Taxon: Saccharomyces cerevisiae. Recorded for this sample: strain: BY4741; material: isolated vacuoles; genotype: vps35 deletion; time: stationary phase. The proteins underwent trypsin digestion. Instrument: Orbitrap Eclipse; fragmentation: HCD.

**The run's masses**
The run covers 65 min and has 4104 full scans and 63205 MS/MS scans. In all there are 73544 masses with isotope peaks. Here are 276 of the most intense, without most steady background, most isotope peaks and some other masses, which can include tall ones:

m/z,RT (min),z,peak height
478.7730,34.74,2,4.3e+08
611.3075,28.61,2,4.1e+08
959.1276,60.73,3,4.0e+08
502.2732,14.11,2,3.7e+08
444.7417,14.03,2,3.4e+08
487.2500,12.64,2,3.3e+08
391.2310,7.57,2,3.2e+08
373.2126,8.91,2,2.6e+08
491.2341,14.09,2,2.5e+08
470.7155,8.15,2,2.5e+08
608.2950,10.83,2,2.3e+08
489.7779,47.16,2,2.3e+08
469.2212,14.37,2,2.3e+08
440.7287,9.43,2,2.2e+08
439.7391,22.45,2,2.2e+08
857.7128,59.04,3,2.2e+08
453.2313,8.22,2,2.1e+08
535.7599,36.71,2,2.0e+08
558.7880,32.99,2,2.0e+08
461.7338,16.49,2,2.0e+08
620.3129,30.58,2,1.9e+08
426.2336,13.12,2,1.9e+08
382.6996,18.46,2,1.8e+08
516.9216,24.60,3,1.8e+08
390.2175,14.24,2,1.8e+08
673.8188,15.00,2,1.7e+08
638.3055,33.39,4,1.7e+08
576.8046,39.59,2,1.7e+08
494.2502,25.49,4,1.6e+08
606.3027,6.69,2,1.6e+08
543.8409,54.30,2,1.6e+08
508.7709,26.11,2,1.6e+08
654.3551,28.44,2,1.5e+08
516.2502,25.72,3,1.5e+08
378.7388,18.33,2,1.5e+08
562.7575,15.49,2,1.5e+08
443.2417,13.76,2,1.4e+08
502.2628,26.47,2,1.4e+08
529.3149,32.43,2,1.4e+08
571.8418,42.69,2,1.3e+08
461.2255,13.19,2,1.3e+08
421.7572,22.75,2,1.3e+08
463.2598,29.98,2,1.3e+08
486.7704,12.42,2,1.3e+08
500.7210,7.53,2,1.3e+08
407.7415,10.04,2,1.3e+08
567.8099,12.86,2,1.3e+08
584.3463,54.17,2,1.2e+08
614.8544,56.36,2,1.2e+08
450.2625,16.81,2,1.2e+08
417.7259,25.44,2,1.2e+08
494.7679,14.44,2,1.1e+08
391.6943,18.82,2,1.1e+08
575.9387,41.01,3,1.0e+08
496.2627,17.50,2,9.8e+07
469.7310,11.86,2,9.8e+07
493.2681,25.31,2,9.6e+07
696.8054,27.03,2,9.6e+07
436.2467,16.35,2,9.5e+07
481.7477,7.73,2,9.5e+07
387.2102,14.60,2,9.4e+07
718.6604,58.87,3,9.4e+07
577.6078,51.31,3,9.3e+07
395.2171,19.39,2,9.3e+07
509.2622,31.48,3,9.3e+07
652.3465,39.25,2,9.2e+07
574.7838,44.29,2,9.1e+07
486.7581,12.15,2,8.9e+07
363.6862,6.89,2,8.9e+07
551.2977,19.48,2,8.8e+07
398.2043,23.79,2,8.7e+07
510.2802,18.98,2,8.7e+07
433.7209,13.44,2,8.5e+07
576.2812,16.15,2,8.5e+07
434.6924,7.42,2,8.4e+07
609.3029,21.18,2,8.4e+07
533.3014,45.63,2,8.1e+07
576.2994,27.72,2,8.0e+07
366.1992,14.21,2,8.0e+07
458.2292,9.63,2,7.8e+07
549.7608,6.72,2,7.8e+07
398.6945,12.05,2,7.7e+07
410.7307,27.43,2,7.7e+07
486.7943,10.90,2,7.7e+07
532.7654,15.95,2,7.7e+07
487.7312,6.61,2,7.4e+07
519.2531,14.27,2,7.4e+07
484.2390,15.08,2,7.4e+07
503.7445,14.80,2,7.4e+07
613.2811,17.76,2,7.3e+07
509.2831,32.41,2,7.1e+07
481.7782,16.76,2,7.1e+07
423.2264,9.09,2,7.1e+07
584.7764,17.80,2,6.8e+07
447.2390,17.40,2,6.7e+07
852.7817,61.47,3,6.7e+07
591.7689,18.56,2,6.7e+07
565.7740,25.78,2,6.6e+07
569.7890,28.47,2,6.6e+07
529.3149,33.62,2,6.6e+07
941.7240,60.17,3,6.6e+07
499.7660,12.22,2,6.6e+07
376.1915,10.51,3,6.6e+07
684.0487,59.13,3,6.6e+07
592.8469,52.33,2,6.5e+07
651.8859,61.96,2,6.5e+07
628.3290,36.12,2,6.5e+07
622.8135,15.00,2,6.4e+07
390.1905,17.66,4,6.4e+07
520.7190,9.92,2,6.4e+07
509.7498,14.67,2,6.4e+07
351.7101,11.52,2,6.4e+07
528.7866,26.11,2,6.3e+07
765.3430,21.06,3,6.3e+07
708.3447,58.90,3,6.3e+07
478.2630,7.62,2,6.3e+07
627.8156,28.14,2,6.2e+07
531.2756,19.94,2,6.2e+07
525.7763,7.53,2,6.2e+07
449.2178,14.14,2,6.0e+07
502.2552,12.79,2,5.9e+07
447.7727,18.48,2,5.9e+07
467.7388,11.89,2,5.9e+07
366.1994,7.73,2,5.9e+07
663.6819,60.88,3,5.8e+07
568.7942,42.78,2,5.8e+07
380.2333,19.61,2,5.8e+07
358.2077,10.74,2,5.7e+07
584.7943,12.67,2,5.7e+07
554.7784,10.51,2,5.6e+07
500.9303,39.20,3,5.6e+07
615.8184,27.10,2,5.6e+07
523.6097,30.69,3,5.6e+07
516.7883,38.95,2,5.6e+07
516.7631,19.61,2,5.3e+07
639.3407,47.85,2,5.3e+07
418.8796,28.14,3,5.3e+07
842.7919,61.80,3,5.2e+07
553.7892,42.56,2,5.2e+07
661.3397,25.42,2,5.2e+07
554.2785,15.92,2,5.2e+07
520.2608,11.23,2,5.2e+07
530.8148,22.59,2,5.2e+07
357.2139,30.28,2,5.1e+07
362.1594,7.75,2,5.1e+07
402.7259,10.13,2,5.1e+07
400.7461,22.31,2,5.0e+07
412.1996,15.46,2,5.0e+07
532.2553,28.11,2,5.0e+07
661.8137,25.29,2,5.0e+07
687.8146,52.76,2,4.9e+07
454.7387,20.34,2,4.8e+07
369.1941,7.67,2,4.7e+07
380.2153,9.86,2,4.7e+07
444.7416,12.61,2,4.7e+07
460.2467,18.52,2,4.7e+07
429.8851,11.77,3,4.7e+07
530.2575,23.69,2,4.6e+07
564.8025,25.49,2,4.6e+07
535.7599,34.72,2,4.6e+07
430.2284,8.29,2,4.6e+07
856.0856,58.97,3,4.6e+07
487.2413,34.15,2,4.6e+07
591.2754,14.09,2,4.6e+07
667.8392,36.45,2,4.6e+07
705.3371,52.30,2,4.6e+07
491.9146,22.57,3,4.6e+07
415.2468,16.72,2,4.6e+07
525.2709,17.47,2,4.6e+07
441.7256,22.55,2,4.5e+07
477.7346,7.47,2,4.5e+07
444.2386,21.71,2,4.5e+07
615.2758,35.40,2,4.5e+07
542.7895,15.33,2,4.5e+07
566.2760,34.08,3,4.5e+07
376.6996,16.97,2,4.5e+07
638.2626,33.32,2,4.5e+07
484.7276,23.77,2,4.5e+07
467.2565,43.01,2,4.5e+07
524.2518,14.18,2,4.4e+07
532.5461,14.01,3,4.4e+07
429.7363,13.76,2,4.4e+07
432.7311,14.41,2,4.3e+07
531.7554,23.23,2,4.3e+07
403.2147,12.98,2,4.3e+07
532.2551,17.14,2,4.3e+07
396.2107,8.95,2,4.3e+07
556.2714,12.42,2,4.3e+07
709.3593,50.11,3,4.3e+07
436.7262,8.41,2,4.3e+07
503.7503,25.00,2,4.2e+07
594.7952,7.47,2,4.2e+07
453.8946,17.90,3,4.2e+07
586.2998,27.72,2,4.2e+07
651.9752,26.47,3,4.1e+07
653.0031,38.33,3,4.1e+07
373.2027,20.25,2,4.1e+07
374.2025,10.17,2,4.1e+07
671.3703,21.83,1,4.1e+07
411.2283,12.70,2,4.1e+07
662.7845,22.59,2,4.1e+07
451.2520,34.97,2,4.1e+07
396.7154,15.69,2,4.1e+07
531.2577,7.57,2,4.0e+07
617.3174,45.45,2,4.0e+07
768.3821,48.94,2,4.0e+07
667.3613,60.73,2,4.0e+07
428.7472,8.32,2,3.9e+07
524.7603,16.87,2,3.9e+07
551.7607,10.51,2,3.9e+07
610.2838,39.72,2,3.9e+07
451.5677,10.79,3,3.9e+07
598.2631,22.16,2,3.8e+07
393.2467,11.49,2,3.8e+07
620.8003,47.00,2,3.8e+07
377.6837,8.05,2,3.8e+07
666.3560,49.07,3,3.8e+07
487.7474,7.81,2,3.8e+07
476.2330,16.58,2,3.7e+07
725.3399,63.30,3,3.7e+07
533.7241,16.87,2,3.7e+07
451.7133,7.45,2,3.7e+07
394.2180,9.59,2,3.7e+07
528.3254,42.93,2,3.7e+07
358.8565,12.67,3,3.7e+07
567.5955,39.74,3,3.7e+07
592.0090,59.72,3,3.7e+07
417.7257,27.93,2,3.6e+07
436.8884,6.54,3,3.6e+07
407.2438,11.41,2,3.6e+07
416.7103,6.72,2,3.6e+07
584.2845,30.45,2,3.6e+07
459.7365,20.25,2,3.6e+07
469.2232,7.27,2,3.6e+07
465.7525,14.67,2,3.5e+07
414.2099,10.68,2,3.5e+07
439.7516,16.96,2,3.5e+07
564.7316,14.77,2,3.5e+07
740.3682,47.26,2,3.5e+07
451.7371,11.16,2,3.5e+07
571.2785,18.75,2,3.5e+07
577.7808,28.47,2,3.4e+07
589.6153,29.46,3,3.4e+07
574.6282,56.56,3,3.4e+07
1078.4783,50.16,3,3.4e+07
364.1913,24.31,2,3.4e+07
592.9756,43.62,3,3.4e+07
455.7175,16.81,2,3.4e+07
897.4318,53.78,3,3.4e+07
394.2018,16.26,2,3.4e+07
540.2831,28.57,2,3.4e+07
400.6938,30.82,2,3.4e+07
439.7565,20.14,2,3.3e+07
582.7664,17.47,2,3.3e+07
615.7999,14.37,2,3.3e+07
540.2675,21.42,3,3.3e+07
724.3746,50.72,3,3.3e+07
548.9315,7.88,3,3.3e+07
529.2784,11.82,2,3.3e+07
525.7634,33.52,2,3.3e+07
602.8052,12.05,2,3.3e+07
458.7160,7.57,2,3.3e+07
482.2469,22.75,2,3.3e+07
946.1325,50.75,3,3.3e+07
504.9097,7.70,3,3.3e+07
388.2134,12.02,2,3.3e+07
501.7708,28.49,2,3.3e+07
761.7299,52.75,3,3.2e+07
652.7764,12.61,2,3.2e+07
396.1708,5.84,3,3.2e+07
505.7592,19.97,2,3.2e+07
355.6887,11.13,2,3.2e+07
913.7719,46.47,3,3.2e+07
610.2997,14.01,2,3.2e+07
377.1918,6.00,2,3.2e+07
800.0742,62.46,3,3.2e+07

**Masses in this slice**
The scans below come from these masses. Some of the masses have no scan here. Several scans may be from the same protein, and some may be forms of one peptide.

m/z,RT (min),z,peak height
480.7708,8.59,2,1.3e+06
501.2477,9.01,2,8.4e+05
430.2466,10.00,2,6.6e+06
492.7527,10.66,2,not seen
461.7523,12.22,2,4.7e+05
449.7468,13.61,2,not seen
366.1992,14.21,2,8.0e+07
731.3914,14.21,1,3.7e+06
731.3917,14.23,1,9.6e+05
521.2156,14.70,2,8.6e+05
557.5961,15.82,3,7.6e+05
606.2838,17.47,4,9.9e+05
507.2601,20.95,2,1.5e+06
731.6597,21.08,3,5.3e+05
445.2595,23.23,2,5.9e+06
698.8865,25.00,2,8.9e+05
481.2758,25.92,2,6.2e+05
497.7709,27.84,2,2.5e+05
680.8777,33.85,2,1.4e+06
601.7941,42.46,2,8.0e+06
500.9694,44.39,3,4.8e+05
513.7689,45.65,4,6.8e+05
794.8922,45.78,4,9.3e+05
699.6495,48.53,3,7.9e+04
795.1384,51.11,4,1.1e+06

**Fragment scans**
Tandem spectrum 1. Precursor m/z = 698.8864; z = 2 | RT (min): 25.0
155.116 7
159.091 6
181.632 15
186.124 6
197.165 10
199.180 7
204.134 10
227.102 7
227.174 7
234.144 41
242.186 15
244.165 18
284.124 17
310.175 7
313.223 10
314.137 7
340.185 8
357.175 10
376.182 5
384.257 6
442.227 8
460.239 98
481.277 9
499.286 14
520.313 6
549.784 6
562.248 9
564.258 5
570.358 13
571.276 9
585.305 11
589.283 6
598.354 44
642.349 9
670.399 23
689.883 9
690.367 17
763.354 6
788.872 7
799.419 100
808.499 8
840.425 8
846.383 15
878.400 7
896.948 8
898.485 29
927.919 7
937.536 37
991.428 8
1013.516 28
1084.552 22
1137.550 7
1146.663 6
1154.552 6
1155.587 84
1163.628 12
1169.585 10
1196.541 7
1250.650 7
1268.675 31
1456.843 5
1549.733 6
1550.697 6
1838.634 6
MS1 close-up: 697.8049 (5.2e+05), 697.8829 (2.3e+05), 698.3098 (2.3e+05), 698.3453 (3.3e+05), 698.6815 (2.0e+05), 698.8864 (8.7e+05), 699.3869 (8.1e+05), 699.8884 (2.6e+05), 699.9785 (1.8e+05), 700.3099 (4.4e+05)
Possible peptides: {"KLAADVPLEPESK": "99%"}
Protein: Reticulon-like protein 1 (RTN1, Q04947)
Identified fragments: y7+ (799.42) | y4+ (460.24) | y11+ (1155.59) | b6+ (598.35) | y2+ (234.14) | b9+ (937.54) | y12+ (1268.68) | y8+ (898.49) | y9+ (1013.52) | y10+ (1084.55) | p-NH3++ (690.37) | b2+ (242.19) | b5+ (499.29) | a6+ (570.36) | b11+ (1163.63) | internal AADV (357.18) | b3+ (313.22) | y5-H2O+ (571.28) | b5-H2O+ (481.28) | p-H2O++ (689.88) | internal PLE (340.19) | y4-H2O+ (442.23) | b8+ (808.50) | internal EP (227.10) | b12+ (1250.65) | internal PES (314.14) | y5+ (589.28) | b4+ (384.26)

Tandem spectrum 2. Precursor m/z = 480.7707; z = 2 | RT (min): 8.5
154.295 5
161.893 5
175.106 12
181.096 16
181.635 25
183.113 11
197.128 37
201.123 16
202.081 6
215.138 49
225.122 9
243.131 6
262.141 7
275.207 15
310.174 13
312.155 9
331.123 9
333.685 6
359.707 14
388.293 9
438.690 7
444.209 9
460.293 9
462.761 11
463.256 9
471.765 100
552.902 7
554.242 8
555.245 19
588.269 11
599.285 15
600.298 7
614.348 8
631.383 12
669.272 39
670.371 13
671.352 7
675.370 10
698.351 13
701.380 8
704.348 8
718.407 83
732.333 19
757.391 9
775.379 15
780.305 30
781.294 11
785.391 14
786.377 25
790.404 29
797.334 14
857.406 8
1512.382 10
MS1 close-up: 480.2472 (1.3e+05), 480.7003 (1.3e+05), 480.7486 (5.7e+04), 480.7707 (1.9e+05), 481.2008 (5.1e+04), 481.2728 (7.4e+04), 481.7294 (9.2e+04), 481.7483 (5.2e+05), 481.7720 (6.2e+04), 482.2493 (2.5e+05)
Possible peptides: {"ELSNELKK": "98%"}
Protein: Reticulon-like protein 1 (RTN1, Q04947)
Identified fragments: p-H2O++ (471.77) | y6+ (718.41) | a2+ (215.14) | b5-H2O+ (555.25) | y2+ (275.21) | y6++ (359.71) | y5+ (631.38) | internal SNE (331.12) | b4+ (444.21) | b3-H2O+ (312.16) | y3+ (388.29) | b2-H2O+ (225.12) | y5-NH3+ (614.35) | y6-NH3+ (701.38) | b2+ (243.13)

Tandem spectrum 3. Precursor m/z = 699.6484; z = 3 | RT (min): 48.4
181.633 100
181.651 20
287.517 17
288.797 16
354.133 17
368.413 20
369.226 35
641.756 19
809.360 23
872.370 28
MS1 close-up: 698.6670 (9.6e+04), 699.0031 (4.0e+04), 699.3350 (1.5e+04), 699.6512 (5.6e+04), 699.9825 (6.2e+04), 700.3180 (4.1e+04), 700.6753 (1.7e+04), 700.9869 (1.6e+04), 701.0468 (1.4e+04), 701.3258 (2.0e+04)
Possible peptides: {"GEGHWEILGVM[Oxidation]PC[Carbamidomethyl]MDPPR": "55%"}
Protein: Plasma membrane ATPase 1 (PMA1, P05030) (or a close relative), if the peptide is right
Identified fragments: y3+ (369.23) | y7+ (872.37) | b7+ (809.36)

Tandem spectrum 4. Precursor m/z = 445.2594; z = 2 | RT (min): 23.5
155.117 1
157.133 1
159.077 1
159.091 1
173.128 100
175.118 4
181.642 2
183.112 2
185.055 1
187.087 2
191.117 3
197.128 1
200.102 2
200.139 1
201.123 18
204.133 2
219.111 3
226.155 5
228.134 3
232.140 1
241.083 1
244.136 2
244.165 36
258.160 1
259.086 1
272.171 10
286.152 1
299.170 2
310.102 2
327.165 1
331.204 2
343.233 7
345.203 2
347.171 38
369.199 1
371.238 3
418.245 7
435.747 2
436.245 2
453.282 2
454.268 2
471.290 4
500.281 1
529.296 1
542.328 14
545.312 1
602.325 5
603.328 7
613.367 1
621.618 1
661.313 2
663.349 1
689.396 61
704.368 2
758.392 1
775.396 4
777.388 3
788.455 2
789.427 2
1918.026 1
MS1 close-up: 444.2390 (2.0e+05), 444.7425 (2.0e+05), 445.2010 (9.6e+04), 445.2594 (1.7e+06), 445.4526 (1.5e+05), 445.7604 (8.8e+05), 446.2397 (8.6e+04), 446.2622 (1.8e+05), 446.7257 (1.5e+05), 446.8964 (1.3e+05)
Possible peptides: {"TVFAQVPK": "99%"}
Protein: Reticulon-like protein 1 (RTN1, Q04947)
Identified fragments: a2+ (173.13) | y6+ (689.40) | internal FAQ (347.17) | y2+ (244.17) | b2+ (201.12) | y5+ (542.33) | y3+ (343.23) | y2-H2O+ (226.16) | y4+ (471.29) | internal FA (219.11) | internal FA-CO (191.12) | internal QV (228.13) | internal AQV (299.17) | internal AQ (200.10) | y4-NH3+ (454.27) | y6++ (345.20) | b2-H2O+ (183.11) | y4-H2O+ (453.28) | internal VP (197.13) | internal QV-CO (200.14)

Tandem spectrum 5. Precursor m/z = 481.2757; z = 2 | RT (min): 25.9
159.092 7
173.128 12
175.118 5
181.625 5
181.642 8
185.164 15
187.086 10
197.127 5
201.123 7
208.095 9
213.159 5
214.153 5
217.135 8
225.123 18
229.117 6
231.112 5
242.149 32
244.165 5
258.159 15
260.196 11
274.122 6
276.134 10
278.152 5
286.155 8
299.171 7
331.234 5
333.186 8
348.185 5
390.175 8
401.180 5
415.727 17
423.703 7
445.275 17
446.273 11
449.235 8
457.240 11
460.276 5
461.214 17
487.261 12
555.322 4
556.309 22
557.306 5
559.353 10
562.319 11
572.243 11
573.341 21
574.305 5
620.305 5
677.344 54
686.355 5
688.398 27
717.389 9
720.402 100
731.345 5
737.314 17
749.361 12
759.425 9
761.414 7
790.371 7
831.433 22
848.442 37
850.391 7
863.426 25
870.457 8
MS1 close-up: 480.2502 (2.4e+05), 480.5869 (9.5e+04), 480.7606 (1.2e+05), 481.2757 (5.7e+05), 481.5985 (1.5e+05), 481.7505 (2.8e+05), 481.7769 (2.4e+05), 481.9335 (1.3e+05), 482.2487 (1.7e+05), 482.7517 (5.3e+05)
Possible peptides: {"LQFQNAIK": "98%"}
Protein: General transcription and DNA repair factor IIH subunit TFB2 (TFB2, Q02939)
Identified fragments: y6+ (720.40) | b2+ (242.15) | y7-NH3+ (831.43) | y5-NH3+ (556.31) | b2-NH3+ (225.12) | internal FQNA (461.21) | y4+ (445.28) | y2+ (260.20) | internal FQN (390.18) | internal NAI (299.17) | a2+ (214.15) | y3+ (331.23)
Probably mixed in: LC[Carbamidomethyl]ELIGTR/2 at m/z 481.26, with y1+ (175.12) | b2+ (274.12) | y3+ (333.19) | y4+ (446.27) | y5+ (559.35) | b6+ (686.36) | y6+ (688.40)

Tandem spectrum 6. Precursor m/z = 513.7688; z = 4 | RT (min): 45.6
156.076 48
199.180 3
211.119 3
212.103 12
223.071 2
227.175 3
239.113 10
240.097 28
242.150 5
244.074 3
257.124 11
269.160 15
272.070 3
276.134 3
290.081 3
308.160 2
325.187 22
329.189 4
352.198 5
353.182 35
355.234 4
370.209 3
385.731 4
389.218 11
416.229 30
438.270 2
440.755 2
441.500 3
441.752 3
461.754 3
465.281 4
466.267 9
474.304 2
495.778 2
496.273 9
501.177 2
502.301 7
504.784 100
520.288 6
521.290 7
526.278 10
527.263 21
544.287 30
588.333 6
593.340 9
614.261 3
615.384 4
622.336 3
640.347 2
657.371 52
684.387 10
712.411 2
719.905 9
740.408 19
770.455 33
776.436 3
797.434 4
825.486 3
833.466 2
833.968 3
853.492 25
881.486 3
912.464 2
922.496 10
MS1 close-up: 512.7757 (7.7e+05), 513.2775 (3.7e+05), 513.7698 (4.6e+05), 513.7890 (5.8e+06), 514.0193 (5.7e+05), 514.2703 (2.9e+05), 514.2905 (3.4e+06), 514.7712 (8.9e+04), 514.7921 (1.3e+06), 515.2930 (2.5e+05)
Possible peptides: {"EC[Carbamidomethyl]PNIAGFIKPHIDEALK": "90%"}
Protein: Reticulon-like protein 1 (RTN1, Q04947)
Identified fragments: y8+ (922.50) | y12++ (684.39) | y13++ (719.91) | y16+++ (588.33) | y16++++ isotope (441.75) | y16++++ (441.50) | b2-H2O+ (272.07) | y8++ (461.75) | b2+ (290.08) | y15++ isotope (833.97) | b5+ (614.26) | b4+ (501.18) | y15++ (833.47)

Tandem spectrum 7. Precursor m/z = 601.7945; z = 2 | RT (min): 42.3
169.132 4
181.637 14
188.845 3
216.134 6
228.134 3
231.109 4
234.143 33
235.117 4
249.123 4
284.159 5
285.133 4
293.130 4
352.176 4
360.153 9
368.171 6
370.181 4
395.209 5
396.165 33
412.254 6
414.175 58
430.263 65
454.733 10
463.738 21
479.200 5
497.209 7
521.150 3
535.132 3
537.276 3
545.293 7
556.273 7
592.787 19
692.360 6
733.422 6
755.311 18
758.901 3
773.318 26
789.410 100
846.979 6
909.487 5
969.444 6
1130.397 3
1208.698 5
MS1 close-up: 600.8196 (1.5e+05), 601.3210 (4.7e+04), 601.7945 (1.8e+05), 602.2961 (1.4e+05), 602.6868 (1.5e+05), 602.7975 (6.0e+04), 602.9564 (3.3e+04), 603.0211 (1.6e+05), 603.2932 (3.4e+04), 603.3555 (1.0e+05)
Possible peptides: {"EFHPFDPVSK": "99%"}
Protein: Plasma membrane ATPase 1 (PMA1, P05030) (or a close relative)
Identified fragments: y7+ (789.41) | y4+ (430.26) | b3+ (414.18) | y2+ (234.14) | b3-H2O+ (396.17) | b6+ (773.32) | y8++ (463.74) | p-H2O++ (592.79) | b6-H2O+ (755.31) | y8-H2O++ (454.73) | internal PFD (360.15) | y5+ (545.29) | internal PFDPV (556.27) | internal HPFD (497.21) | y4-H2O+ (412.25) | b8+ (969.44) | y6+ (692.36) | y2-H2O+ (216.13) | internal PVS (284.16) | y7++ (395.21) | internal FH (285.13) | a2+ (249.12) | internal HP (235.12) | y9++ (537.28)

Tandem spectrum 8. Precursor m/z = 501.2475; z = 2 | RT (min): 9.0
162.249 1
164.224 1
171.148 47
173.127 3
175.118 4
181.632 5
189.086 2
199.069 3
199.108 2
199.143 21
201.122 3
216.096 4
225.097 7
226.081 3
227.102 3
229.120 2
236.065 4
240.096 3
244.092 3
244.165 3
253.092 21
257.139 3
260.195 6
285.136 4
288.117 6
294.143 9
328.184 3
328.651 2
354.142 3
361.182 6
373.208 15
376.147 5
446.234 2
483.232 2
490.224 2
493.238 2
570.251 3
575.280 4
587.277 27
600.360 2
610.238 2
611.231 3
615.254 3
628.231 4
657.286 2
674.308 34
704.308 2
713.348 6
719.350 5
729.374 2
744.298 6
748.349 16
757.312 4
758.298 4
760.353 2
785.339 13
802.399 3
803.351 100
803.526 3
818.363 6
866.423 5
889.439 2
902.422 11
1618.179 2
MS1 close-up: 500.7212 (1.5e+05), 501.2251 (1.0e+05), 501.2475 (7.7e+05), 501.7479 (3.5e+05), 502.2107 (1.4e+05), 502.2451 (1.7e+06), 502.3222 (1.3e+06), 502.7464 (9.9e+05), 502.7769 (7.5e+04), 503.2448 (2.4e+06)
Possible peptides: {"VVESPEGER": "99%"}
Protein: Plasma membrane ATPase 1 (PMA1, P05030) (or a close relative)
Identified fragments: y7+ (803.35) | a2+ (171.15) | y6+ (674.31) | y5+ (587.28) | b2+ (199.14) | y7-H2O+ (785.34) | y8+ (902.42) | y5++ (294.14) | y3+ (361.18) | y5-H2O++ (285.14) | y1+ (175.12) | internal VE-CO (201.12) | internal PE (227.10) | b3+ (328.18) | y5-NH3+ (570.25) | internal VE (229.12) | internal PE-CO (199.11) | y6-NH3+ (657.29) | y6-H2O++ (328.65) | y4+ (490.22)

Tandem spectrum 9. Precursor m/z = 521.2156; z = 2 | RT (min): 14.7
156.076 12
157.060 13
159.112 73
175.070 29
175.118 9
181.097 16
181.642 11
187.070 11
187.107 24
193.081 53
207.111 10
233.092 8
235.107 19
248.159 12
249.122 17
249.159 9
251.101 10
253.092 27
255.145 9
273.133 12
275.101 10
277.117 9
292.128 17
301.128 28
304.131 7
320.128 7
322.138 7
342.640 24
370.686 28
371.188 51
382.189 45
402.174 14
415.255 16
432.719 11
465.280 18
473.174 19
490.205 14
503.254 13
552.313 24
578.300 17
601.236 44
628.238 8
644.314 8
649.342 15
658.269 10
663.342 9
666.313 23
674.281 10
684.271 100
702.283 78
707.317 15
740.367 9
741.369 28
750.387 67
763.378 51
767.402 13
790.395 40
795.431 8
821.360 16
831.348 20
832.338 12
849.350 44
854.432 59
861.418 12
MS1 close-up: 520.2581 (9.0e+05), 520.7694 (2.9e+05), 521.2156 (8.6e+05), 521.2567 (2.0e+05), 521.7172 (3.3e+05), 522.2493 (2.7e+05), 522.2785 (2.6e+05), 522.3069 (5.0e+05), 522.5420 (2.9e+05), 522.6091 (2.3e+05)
Possible peptides: {"HYGDQTFSS": "99%"}
Protein: Plasma membrane ATPase 1 (PMA1, P05030)
Identified fragments: y6+ (684.27) | b6+ (702.28) | y2+ (193.08) | b7+ (849.35) | b5+ (601.24) | y2-H2O+ (175.07) | b2+ (301.13) | b6-H2O++ (342.64) | b7-H2O+ (831.35) | b4+ (473.17) | a2+ (273.13) | a6+ (674.28) | y3-H2O+ (322.14)

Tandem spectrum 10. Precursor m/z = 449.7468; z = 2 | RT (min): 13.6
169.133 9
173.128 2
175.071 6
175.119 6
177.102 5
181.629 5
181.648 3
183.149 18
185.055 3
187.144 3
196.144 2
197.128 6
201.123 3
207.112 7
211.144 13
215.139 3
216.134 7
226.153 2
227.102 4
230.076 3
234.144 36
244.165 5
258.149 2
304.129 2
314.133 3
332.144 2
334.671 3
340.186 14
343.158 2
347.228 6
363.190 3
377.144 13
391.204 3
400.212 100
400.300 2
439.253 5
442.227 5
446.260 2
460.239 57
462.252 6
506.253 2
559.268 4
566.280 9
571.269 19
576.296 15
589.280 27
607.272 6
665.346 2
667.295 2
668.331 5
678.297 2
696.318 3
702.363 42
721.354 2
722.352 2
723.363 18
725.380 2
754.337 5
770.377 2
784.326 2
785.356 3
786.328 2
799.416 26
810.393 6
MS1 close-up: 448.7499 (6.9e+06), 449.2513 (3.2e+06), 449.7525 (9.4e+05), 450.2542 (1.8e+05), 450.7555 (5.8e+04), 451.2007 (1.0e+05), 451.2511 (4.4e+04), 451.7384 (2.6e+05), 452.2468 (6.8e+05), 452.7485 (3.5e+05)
Against scan 1, this peptide measures about 498.28 Da lighter. The peaks in common include that scan's y2+, y4+, y5+ and y7+. Shifted by that mass: that scan's b9+ to 439.25 (b4+ here), b11+ to 665.35 (b6+ here).
Possible peptides: {"VPLEPESK": "99%"}
Protein: Reticulon-like protein 1 (RTN1, Q04947)
Identified fragments: y7++ (400.21) | y4+ (460.24) | y6+ (702.36) | y2+ (234.14) | y5+ (589.28) | y7+ (799.42) | y5-H2O+ (571.27) | internal PL-CO (183.15) | internal PLE (340.19) | internal PL (211.14) | a2+ (169.13) | internal PLEPE (566.28) | y2-H2O+ (216.13) | b2+ (197.13) | y4-H2O+ (442.23) | b4+ (439.25) | internal EP (227.10) | internal PES (314.13) | y3+ (363.19) | y7-H2O++ (391.20) | b6+ (665.35)

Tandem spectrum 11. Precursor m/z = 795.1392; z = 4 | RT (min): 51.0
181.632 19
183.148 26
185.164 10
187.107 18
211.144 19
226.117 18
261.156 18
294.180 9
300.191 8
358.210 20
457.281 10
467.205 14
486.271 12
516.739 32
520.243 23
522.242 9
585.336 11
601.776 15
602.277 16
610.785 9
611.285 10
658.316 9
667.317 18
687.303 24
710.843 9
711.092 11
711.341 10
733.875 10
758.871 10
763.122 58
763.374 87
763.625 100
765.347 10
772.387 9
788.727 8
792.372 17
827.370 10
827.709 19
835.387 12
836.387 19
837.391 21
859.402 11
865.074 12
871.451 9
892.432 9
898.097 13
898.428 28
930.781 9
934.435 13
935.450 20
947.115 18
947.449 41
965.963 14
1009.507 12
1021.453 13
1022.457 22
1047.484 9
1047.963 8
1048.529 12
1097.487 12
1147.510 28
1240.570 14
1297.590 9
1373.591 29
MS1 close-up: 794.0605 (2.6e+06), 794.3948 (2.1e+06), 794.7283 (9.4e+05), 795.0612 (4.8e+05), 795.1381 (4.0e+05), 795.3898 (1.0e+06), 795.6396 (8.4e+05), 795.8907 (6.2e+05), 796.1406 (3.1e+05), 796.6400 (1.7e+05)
Possible peptides: {"GAPLFVLK[Carboxymethyl]TVEEDHPIPEDVHENYENK": "65%"}
Protein: Plasma membrane ATPase 1 (PMA1, P05030) (or a close relative), if the peptide is right
Identified fragments: y25++++ 2nd isotope (763.63) | y25++++ isotope (763.37) | y25++++ (763.12) | y23+++ isotope (947.45) | y8++ (516.74) | y11+ (1373.59) | y9+ (1147.51) | y22+++ isotope (898.43) | y11++ (687.30) | internal PLF (358.21) | y20+++ isotope (827.71) | y5+ (667.32) | y2+ (261.16) | y23+++ (947.12) | b3+ (226.12) | y13++ (792.37) | y7++ (467.21) | y20++ (1240.57) | y22+++ (898.10) | y21+++ (865.07) | b5+ (486.27) | b6+ (585.34) | internal PLFV (457.28) | y20+++ (827.37) | y19+++ (765.35)

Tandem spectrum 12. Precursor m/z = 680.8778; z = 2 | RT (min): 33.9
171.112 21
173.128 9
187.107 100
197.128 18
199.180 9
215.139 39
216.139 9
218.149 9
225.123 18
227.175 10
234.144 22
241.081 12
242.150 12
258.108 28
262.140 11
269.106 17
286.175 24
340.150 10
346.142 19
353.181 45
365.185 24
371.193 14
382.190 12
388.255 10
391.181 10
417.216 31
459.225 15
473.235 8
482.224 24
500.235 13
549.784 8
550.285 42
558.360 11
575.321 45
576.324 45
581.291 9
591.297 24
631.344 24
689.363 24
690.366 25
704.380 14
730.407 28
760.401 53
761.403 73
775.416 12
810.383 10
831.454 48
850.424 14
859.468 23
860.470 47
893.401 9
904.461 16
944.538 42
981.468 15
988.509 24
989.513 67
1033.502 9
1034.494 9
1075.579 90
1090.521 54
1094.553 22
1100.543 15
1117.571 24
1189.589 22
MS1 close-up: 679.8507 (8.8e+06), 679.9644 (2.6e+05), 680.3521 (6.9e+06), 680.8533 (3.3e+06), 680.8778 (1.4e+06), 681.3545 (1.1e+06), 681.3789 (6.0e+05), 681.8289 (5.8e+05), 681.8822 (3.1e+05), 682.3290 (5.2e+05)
Possible peptides: {"VK[Carboxymethyl]MLTGDAVGIAK": "75%"}
Protein: Plasma membrane ATPase 1 (PMA1, P05030), if the peptide is right
Identified fragments: y11+ (1075.58) | y9+ (831.45) | y10+ (944.54) | b3+ (417.22) | y8+ (730.41) | b5+ (631.34) | b2+ (286.18) | y6+ (558.36) | y4+ (388.26) | y2+ (218.15)

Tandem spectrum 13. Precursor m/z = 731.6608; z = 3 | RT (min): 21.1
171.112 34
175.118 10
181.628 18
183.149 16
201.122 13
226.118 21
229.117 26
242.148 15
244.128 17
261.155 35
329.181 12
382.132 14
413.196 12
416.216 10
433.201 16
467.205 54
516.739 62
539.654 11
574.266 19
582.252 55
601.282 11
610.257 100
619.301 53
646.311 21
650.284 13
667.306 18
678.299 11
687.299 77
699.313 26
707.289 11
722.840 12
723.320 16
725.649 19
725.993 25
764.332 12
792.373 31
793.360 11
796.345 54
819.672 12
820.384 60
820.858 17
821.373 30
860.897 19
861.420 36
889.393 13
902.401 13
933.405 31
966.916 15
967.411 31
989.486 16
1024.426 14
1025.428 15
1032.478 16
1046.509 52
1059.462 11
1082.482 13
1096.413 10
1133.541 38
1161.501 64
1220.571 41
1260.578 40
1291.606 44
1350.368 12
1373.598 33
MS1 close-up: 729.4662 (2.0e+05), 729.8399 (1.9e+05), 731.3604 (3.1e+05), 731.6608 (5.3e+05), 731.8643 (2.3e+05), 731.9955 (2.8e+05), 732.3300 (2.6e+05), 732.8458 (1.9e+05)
Possible peptides: {"VEEDHPIPEDVHENYENK": "99%"}
Protein: Plasma membrane ATPase 1 (PMA1, P05030) (or a close relative)
Identified fragments: y11++ (687.30) | b10+ (1161.50) | y8++ (516.74) | b7+ (820.38) | y6+ (796.35) | y7++ (467.21) | b11+ (1260.58) | y2+ (261.16) | y11+ (1373.60) | y7+ (933.41) | b16++ isotope (967.41) | y13++ (792.37) | b12++ (699.31) | b2+ (229.12) | p-NH3+++ (725.99) | y14++ (860.90) | p-H2O+++ (725.65) | y5+ (667.31) | b14++ (820.86) | y2-NH3+ (244.13) | y8+ (1032.48) | b16++ (966.92) | internal EDH (382.13) | a2+ (201.12) | y5-NH3+ (650.28) | b15++ (902.40) | y11-H2O++ (678.30) | b6+ (707.29)

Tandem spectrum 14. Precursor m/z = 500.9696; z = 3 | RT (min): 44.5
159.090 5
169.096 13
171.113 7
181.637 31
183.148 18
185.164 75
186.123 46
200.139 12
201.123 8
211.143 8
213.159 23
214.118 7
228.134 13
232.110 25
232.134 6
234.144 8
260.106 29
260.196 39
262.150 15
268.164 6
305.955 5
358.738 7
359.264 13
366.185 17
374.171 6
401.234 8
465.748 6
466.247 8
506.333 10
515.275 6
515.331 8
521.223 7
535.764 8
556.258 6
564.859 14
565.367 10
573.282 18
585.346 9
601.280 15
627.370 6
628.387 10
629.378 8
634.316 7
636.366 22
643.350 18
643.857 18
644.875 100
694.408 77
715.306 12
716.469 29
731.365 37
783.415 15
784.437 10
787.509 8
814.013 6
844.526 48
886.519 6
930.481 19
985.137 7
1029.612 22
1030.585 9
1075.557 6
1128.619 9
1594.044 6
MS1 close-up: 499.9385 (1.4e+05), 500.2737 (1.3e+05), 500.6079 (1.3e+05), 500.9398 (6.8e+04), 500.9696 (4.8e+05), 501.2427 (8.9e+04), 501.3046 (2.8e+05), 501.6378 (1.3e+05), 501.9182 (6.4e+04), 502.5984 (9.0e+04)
Possible peptides: {"IVC[Carbamidomethyl]VK[Carbamidomethyl]GAPLFVLK": "75%"}
Protein: Plasma membrane ATPase 1 (PMA1, P05030) (or a close relative), if the peptide is right
Identified fragments: y11++ (644.88) | y12++ (694.41) | a2+ (185.16) | y8+ (844.53) | y2+ (260.20) | y6+ (716.47) | internal VC[Carbamidomethyl] (260.11) | internal VC[Carbamidomethyl]-CO (232.11) | b2+ (213.16) | y11-NH3++ (636.37) | internal PL-CO (183.15) | y10++ (564.86) | internal AP (169.10) | y3+ (359.26) | y4+ (506.33) | internal PL (211.14) | y7+ (787.51) | y6++ (358.74)

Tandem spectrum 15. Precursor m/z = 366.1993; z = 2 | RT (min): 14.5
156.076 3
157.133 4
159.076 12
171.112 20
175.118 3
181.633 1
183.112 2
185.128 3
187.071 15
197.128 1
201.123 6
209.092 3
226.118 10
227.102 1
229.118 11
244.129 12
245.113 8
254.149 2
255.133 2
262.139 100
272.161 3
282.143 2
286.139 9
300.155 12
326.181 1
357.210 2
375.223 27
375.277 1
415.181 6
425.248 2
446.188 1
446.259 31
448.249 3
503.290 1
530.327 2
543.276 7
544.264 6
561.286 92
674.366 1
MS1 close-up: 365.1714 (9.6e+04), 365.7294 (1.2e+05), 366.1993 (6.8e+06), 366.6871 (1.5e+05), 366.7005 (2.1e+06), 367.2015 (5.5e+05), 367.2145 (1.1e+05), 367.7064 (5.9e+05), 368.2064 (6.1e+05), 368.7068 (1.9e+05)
Possible peptides: {"GLDAIDK": "99%"}
Protein: Plasma membrane ATPase 1 (PMA1, P05030) (or a close relative)
Identified fragments: y2+ (262.14) | y5+ (561.29) | y4+ (446.26) | y3+ (375.22) | b2+ (171.11) | internal DA (187.07) | internal DA-CO (159.08) | y2-H2O+ (244.13) | internal LDA (300.16) | internal LD (229.12) | b3+ (286.14) | y2-NH3+ (245.11) | y5-H2O+ (543.28) | internal LD-CO (201.12) | internal DAID (415.18) | y5-NH3+ (544.26) | internal AI-CO (157.13) | internal AI (185.13) | y3-H2O+ (357.21) | y6+ (674.37)

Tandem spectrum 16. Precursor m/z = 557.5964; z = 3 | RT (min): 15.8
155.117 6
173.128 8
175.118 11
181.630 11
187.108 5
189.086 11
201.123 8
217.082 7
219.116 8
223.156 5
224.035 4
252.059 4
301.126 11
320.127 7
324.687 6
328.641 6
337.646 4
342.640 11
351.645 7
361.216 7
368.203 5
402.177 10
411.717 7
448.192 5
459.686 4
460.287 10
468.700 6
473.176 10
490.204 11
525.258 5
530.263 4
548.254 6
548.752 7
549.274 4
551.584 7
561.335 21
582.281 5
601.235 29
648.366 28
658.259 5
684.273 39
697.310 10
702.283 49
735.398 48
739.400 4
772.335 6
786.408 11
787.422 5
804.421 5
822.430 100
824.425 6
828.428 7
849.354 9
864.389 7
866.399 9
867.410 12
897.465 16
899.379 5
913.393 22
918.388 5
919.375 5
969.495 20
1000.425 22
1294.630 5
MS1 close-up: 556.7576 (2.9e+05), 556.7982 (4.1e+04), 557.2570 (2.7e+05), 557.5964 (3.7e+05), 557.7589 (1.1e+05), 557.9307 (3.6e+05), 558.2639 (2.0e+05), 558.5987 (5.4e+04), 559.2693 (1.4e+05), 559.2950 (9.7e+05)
Against scan 9, the neutral mass is about 629.35 Da heavier. Shared peaks include that scan's b2+, b4+, b5+, b6+ and b7+. Moved by the same mass: that scan's y2+ to 822.43 (y7+ here).
Possible peptides: {"HYGDQTFSSSTVK[Carboxymethyl]R": "75%"}
Protein: Plasma membrane ATPase 1 (PMA1, P05030), if the peptide is right
Identified fragments: y7+ (822.43) | b6+ (702.28) | y6+ (735.40) | b6-H2O+ (684.27) | b5+ (601.24) | y5+ (648.37) | y4+ (561.34) | y8+ (969.50) | b2+ (301.13) | internal ST (189.09) | b6-H2O++ (342.64) | y1+ (175.12) | b4+ (473.18) | y3+ (460.29) | b7+ (849.35) | internal TV-CO (173.13) | internal TV (201.12) | y7++ (411.72) | b6++ (351.65) | y2+ (361.22) | y5++ (324.69) | y6++ (368.20) | y7-H2O+ (804.42) | b8-H2O++ (459.69)

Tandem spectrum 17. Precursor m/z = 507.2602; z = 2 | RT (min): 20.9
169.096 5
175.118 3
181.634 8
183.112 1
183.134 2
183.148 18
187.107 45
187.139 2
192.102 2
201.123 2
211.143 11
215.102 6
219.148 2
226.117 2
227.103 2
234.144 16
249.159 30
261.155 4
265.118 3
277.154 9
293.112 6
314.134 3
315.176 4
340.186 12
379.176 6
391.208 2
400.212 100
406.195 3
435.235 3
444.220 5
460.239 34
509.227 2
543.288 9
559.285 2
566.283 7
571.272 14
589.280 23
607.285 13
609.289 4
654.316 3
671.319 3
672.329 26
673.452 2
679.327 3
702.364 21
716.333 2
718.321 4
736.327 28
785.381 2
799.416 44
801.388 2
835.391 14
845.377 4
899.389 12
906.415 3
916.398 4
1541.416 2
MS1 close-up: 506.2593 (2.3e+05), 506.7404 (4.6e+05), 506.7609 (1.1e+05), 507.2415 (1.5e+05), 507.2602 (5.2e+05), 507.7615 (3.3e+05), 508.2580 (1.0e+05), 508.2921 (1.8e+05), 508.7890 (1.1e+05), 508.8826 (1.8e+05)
Against scan 10, the neutral mass is about 115.03 Da heavier. Recurring here: that scan's y2+, y4+, y5+, y6+, y7+ and y7++.
Possible peptides: {"DVPLEPESK": "99%"}
Protein: Reticulon-like protein 1 (RTN1, Q04947)
Identified fragments: y7++ (400.21) | a2+ (187.11) | y7+ (799.42) | y4+ (460.24) | y5+ (589.28) | y6+ (702.36) | internal PL-CO (183.15) | y2+ (234.14) | y5-H2O+ (571.27) | internal PLE (340.19) | internal PL (211.14) | internal PLEPE (566.28) | b2+ (215.10) | internal PES (314.13) | y7-H2O++ (391.21) | internal EP (227.10)

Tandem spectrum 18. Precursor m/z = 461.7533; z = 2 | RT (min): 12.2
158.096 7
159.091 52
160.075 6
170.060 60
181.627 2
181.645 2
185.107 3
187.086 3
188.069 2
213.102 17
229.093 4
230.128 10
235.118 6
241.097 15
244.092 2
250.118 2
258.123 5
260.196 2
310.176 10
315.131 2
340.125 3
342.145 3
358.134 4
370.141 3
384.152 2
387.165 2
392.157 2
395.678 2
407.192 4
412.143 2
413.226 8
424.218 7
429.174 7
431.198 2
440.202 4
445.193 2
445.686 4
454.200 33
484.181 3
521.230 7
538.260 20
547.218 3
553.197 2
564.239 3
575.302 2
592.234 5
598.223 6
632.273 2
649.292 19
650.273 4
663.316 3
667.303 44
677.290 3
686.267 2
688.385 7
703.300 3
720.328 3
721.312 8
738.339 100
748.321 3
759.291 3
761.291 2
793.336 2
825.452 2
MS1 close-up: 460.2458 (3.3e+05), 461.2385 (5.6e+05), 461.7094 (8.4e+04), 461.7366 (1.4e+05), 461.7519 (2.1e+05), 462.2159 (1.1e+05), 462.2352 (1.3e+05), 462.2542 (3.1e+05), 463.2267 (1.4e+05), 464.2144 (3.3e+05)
Possible peptides: {"PHIDEALK": "35%"}
Protein: Reticulon-like protein 1 (RTN1, Q04947), if the peptide is right
Identified fragments: y7++ (413.23) | y6+ (688.39) | b2+ (235.12) | y7+ (825.45) | y5+ (575.30) | y2+ (260.20)

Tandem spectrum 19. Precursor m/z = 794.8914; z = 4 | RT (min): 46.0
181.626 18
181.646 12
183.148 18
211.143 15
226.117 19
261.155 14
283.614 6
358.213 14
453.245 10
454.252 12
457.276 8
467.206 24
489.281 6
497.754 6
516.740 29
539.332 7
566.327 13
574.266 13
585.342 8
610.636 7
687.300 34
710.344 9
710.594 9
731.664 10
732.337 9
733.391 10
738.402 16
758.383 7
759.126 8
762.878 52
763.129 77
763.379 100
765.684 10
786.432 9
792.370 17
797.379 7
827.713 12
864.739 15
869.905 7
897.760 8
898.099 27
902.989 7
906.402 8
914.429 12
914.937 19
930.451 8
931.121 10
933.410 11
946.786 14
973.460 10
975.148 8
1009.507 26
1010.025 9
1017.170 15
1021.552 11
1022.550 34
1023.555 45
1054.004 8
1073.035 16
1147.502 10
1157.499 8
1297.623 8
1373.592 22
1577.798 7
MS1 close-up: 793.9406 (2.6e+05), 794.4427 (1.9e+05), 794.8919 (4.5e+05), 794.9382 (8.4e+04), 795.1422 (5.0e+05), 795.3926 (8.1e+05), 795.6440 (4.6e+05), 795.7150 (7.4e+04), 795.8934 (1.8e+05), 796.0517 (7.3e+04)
Possible peptides: {"GAPLFVLK[Carbamidomethyl]TVEEDHPIPEDVHENYENK": "30%"}
Protein: Plasma membrane ATPase 1 (PMA1, P05030) (or a close relative), if the peptide is right
Identified fragments: y25++++ 2nd isotope (763.38) | y25++++ isotope (763.13) | y25++++ (762.88) | y11++ (687.30) | y8++ (516.74) | y7++ (467.21) | y11+ (1373.59) | b3+ (226.12) | y13++ (792.37) | b19++ (1073.04) | y21+++ (864.74) | y2+ (261.16) | y23+++ (946.79) | internal PLF (358.21) | y14+++ (574.27) | y7+ (933.41) | y18+++ (731.66) | y9+ (1147.50) | y22+++ (897.76) | b6+ (585.34)

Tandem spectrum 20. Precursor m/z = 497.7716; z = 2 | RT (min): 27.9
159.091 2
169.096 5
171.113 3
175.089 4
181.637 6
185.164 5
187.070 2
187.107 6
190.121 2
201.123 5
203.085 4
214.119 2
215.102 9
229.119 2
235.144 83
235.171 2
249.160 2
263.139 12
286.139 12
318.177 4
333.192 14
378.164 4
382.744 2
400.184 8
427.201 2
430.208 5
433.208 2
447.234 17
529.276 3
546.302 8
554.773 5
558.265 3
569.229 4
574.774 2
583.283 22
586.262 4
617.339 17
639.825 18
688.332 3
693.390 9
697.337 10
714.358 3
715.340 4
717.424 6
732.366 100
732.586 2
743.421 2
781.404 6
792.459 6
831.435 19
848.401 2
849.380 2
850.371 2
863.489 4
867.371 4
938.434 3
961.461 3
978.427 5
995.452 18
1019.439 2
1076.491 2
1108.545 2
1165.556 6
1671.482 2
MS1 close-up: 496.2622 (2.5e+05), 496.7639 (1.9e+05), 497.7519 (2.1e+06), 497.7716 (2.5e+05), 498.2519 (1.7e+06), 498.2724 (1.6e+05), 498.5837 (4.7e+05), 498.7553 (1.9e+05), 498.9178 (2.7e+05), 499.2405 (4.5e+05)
Possible peptides: {"MAVGAAYLAK": "70%"}
Protein: Plasma membrane ATPase 1 (PMA1, P05030) (or a close relative), if the peptide is right
Identified fragments: y7+ (693.39) | y8+ (792.46) | b5+ (430.21) | y2-NH3+ (201.12) | a2+ (175.09) | y9+ (863.49) | b2+ (203.09)

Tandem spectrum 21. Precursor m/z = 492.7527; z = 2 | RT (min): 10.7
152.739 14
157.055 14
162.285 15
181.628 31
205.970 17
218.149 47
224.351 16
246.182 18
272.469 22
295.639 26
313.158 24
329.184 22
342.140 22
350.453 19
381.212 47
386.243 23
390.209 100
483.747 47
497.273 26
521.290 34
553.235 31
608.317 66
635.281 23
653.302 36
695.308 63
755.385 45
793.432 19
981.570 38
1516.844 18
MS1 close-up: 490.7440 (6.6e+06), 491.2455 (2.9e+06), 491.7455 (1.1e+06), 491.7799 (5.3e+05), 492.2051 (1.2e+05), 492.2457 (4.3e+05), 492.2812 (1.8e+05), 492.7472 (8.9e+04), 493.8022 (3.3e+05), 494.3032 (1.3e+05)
Possible peptides: {"QTFSSSTVK": "99%"}
Protein: Plasma membrane ATPase 1 (PMA1, P05030)
Identified fragments: y6+ (608.32) | p-H2O++ (483.75) | y7+ (755.39) | y5+ (521.29) | y2+ (246.18)

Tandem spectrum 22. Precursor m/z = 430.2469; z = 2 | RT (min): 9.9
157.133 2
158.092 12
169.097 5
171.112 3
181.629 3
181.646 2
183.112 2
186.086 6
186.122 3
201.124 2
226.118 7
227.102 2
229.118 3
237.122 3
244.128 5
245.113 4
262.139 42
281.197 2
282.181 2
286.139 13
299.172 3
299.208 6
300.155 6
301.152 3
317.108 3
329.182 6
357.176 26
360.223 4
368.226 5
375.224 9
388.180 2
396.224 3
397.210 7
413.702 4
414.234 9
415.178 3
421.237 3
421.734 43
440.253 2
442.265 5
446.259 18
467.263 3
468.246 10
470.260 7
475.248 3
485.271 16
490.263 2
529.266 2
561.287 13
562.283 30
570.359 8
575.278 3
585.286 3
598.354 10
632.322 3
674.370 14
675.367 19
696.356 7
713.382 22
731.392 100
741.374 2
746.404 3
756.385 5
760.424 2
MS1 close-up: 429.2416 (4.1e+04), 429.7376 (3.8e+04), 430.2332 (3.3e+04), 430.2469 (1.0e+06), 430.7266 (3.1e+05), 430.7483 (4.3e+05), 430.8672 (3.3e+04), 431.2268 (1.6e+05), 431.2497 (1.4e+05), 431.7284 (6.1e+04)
Compared with scan 15, this peptide measures about 128.10 Da heavier. Shared peaks include that scan's y2+, y3+, y4+, y5+ and y6+. Moved by the same mass: that scan's b2+ to 299.21 (b3+ here), b3+ to 414.23 (b4+ here).
Possible peptides: {"KGLDAIDK": "99%"}
Protein: Plasma membrane ATPase 1 (PMA1, P05030) (or a close relative)
Identified fragments: y7+ (731.39) | p-NH3++ (421.73) | y2+ (262.14) | internal GLDA (357.18) | b7+ (713.38) | y4+ (446.26) | b5+ (485.27) | y6+ (674.37) | y5+ (561.29) | internal GLD (286.14) | b5-NH3+ (468.25) | b6+ (598.35) | y3+ (375.22) | b4+ (414.23) | a6+ (570.36) | b4-NH3+ (397.21) | b7-NH3+ (696.36) | internal LDA (300.16) | b3+ (299.21) | y2-H2O+ (244.13) | b2-NH3+ (169.10) | y2-NH3+ (245.11) | b5-H2O+ (467.26) | b2+ (186.12) | b4-H2O+ (396.22) | internal GL (171.11) | internal LD (229.12) | b3-H2O+ (281.20) | b3-NH3+ (282.18) | internal LD-CO (201.12)

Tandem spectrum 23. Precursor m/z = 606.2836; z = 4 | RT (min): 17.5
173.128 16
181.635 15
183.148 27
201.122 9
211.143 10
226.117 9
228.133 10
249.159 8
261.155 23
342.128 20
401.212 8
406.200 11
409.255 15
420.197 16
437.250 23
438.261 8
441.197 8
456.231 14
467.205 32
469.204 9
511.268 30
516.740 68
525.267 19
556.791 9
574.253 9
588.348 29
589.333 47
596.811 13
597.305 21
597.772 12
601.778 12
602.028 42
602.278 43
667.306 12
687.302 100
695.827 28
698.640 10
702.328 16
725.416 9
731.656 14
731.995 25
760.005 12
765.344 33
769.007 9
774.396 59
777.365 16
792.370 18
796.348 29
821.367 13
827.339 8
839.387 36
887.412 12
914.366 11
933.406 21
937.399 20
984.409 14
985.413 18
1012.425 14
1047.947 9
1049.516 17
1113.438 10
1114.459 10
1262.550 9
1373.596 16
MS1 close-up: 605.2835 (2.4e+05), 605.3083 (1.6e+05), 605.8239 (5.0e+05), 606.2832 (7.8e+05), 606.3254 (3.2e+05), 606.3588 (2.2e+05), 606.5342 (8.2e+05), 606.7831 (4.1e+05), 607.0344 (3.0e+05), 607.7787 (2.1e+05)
Against scan 13, this peptide measures about 229.14 Da heavier. The peaks in common include that scan's y5+, y6+, y7+, y7++, y8++, y11+, y11++ and y13++. Moved by the same mass: that scan's b7+ to 1049.52 (b9+ here).
Possible peptides: {"KTVEEDHPIPEDVHENYENK": "99%"}
Protein: Plasma membrane ATPase 1 (PMA1, P05030) (or a close relative)
Identified fragments: y11++ (687.30) | y8++ (516.74) | p-NH3++++ isotope (602.28) | p-NH3++++ (602.03) | b7+ (839.39) | y19+++ (765.34) | y7++ (467.21) | y6+ (796.35) | b12++ (695.83) | internal PI-CO (183.15) | y18+++ isotope (732.00) | y2+ (261.16) | y7+ (933.41) | internal PED (342.13) | b9++ (525.27) | y13++ (792.37) | b9+ (1049.52) | b7++ (420.20) | internal TV-CO (173.13) | b6+ (702.33) | y11+ (1373.60) | y18+++ (731.66) | y5+ (667.31) | p-H2O++++ (601.78) | internal PI (211.14) | y17+++ (698.64) | y9++ (574.25) | internal TV (201.12) | internal PEDV (441.20)

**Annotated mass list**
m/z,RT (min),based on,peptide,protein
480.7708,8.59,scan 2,ELSNELKK,RTN1
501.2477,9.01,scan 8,VVESPEGER,PMA1 (or a close relative)
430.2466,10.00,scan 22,KGLDAIDK,PMA1 (or a close relative)
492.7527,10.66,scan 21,QTFSSSTVK,PMA1
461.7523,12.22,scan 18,PHIDEALK (only a guess),"RTN1, if the peptide is right"
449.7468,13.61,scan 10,VPLEPESK,RTN1
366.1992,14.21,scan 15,GLDAIDK,PMA1 (or a close relative)
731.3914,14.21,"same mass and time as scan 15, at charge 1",GLDAIDK,PMA1 (or a close relative)
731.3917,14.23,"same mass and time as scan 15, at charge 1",GLDAIDK,PMA1 (or a close relative)
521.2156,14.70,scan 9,HYGDQTFSS,PMA1
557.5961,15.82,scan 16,HYGDQTFSSSTVK[Carboxymethyl]R (uncertain),"PMA1, if the peptide is right"
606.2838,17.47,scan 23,KTVEEDHPIPEDVHENYENK,PMA1 (or a close relative)
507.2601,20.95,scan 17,DVPLEPESK,RTN1
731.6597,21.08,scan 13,VEEDHPIPEDVHENYENK,PMA1 (or a close relative)
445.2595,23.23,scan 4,TVFAQVPK,RTN1
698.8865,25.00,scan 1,KLAADVPLEPESK,RTN1
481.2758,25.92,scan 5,LQFQNAIK,TFB2
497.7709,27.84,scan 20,MAVGAAYLAK (uncertain),"PMA1 (or a close relative), if the peptide is right"
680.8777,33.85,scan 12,VK[Carboxymethyl]MLTGDAVGIAK (uncertain),"PMA1, if the peptide is right"
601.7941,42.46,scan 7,EFHPFDPVSK,PMA1 (or a close relative)
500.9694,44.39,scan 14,IVC[Carbamidomethyl]VK[Carbamidomethyl]GAPLFVLK (uncertain),"PMA1 (or a close relative), if the peptide is right"
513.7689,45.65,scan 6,EC[Carbamidomethyl]PNIAGFIKPHIDEALK,RTN1
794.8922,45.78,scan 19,GAPLFVLK[Carbamidomethyl]TVEEDHPIPEDVHENYENK (only a guess),"PMA1 (or a close relative), if the peptide is right"
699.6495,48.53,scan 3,GEGHWEILGVM[Oxidation]PC[Carbamidomethyl]MDPPR (uncertain),"PMA1 (or a close relative), if the peptide is right"
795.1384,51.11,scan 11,GAPLFVLK[Carboxymethyl]TVEEDHPIPEDVHENYENK (uncertain),"PMA1 (or a close relative), if the peptide is right"

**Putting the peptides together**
- Scans 1, 2, 4, 6, 10 and 17: 6 peptides of Reticulon-like protein 1 (RTN1, Q04947). These scans cover residues 89-106, 118-125, 235-247 and 274-281 of its 295 residues. Scan 18 may belong here too.
- Scans 7, 8, 9, 13, 15, 21, 22 and 23: 8 peptides of Plasma membrane ATPase 1 (PMA1, P05030). These scans cover residues 240-252, 417-424, 447-456, 461-469 and 482-501 of its 918 residues. 6 of the peptides could also come from a close relative. Scans 3, 11, 12, 14, 16, 19 and 20 may belong here too.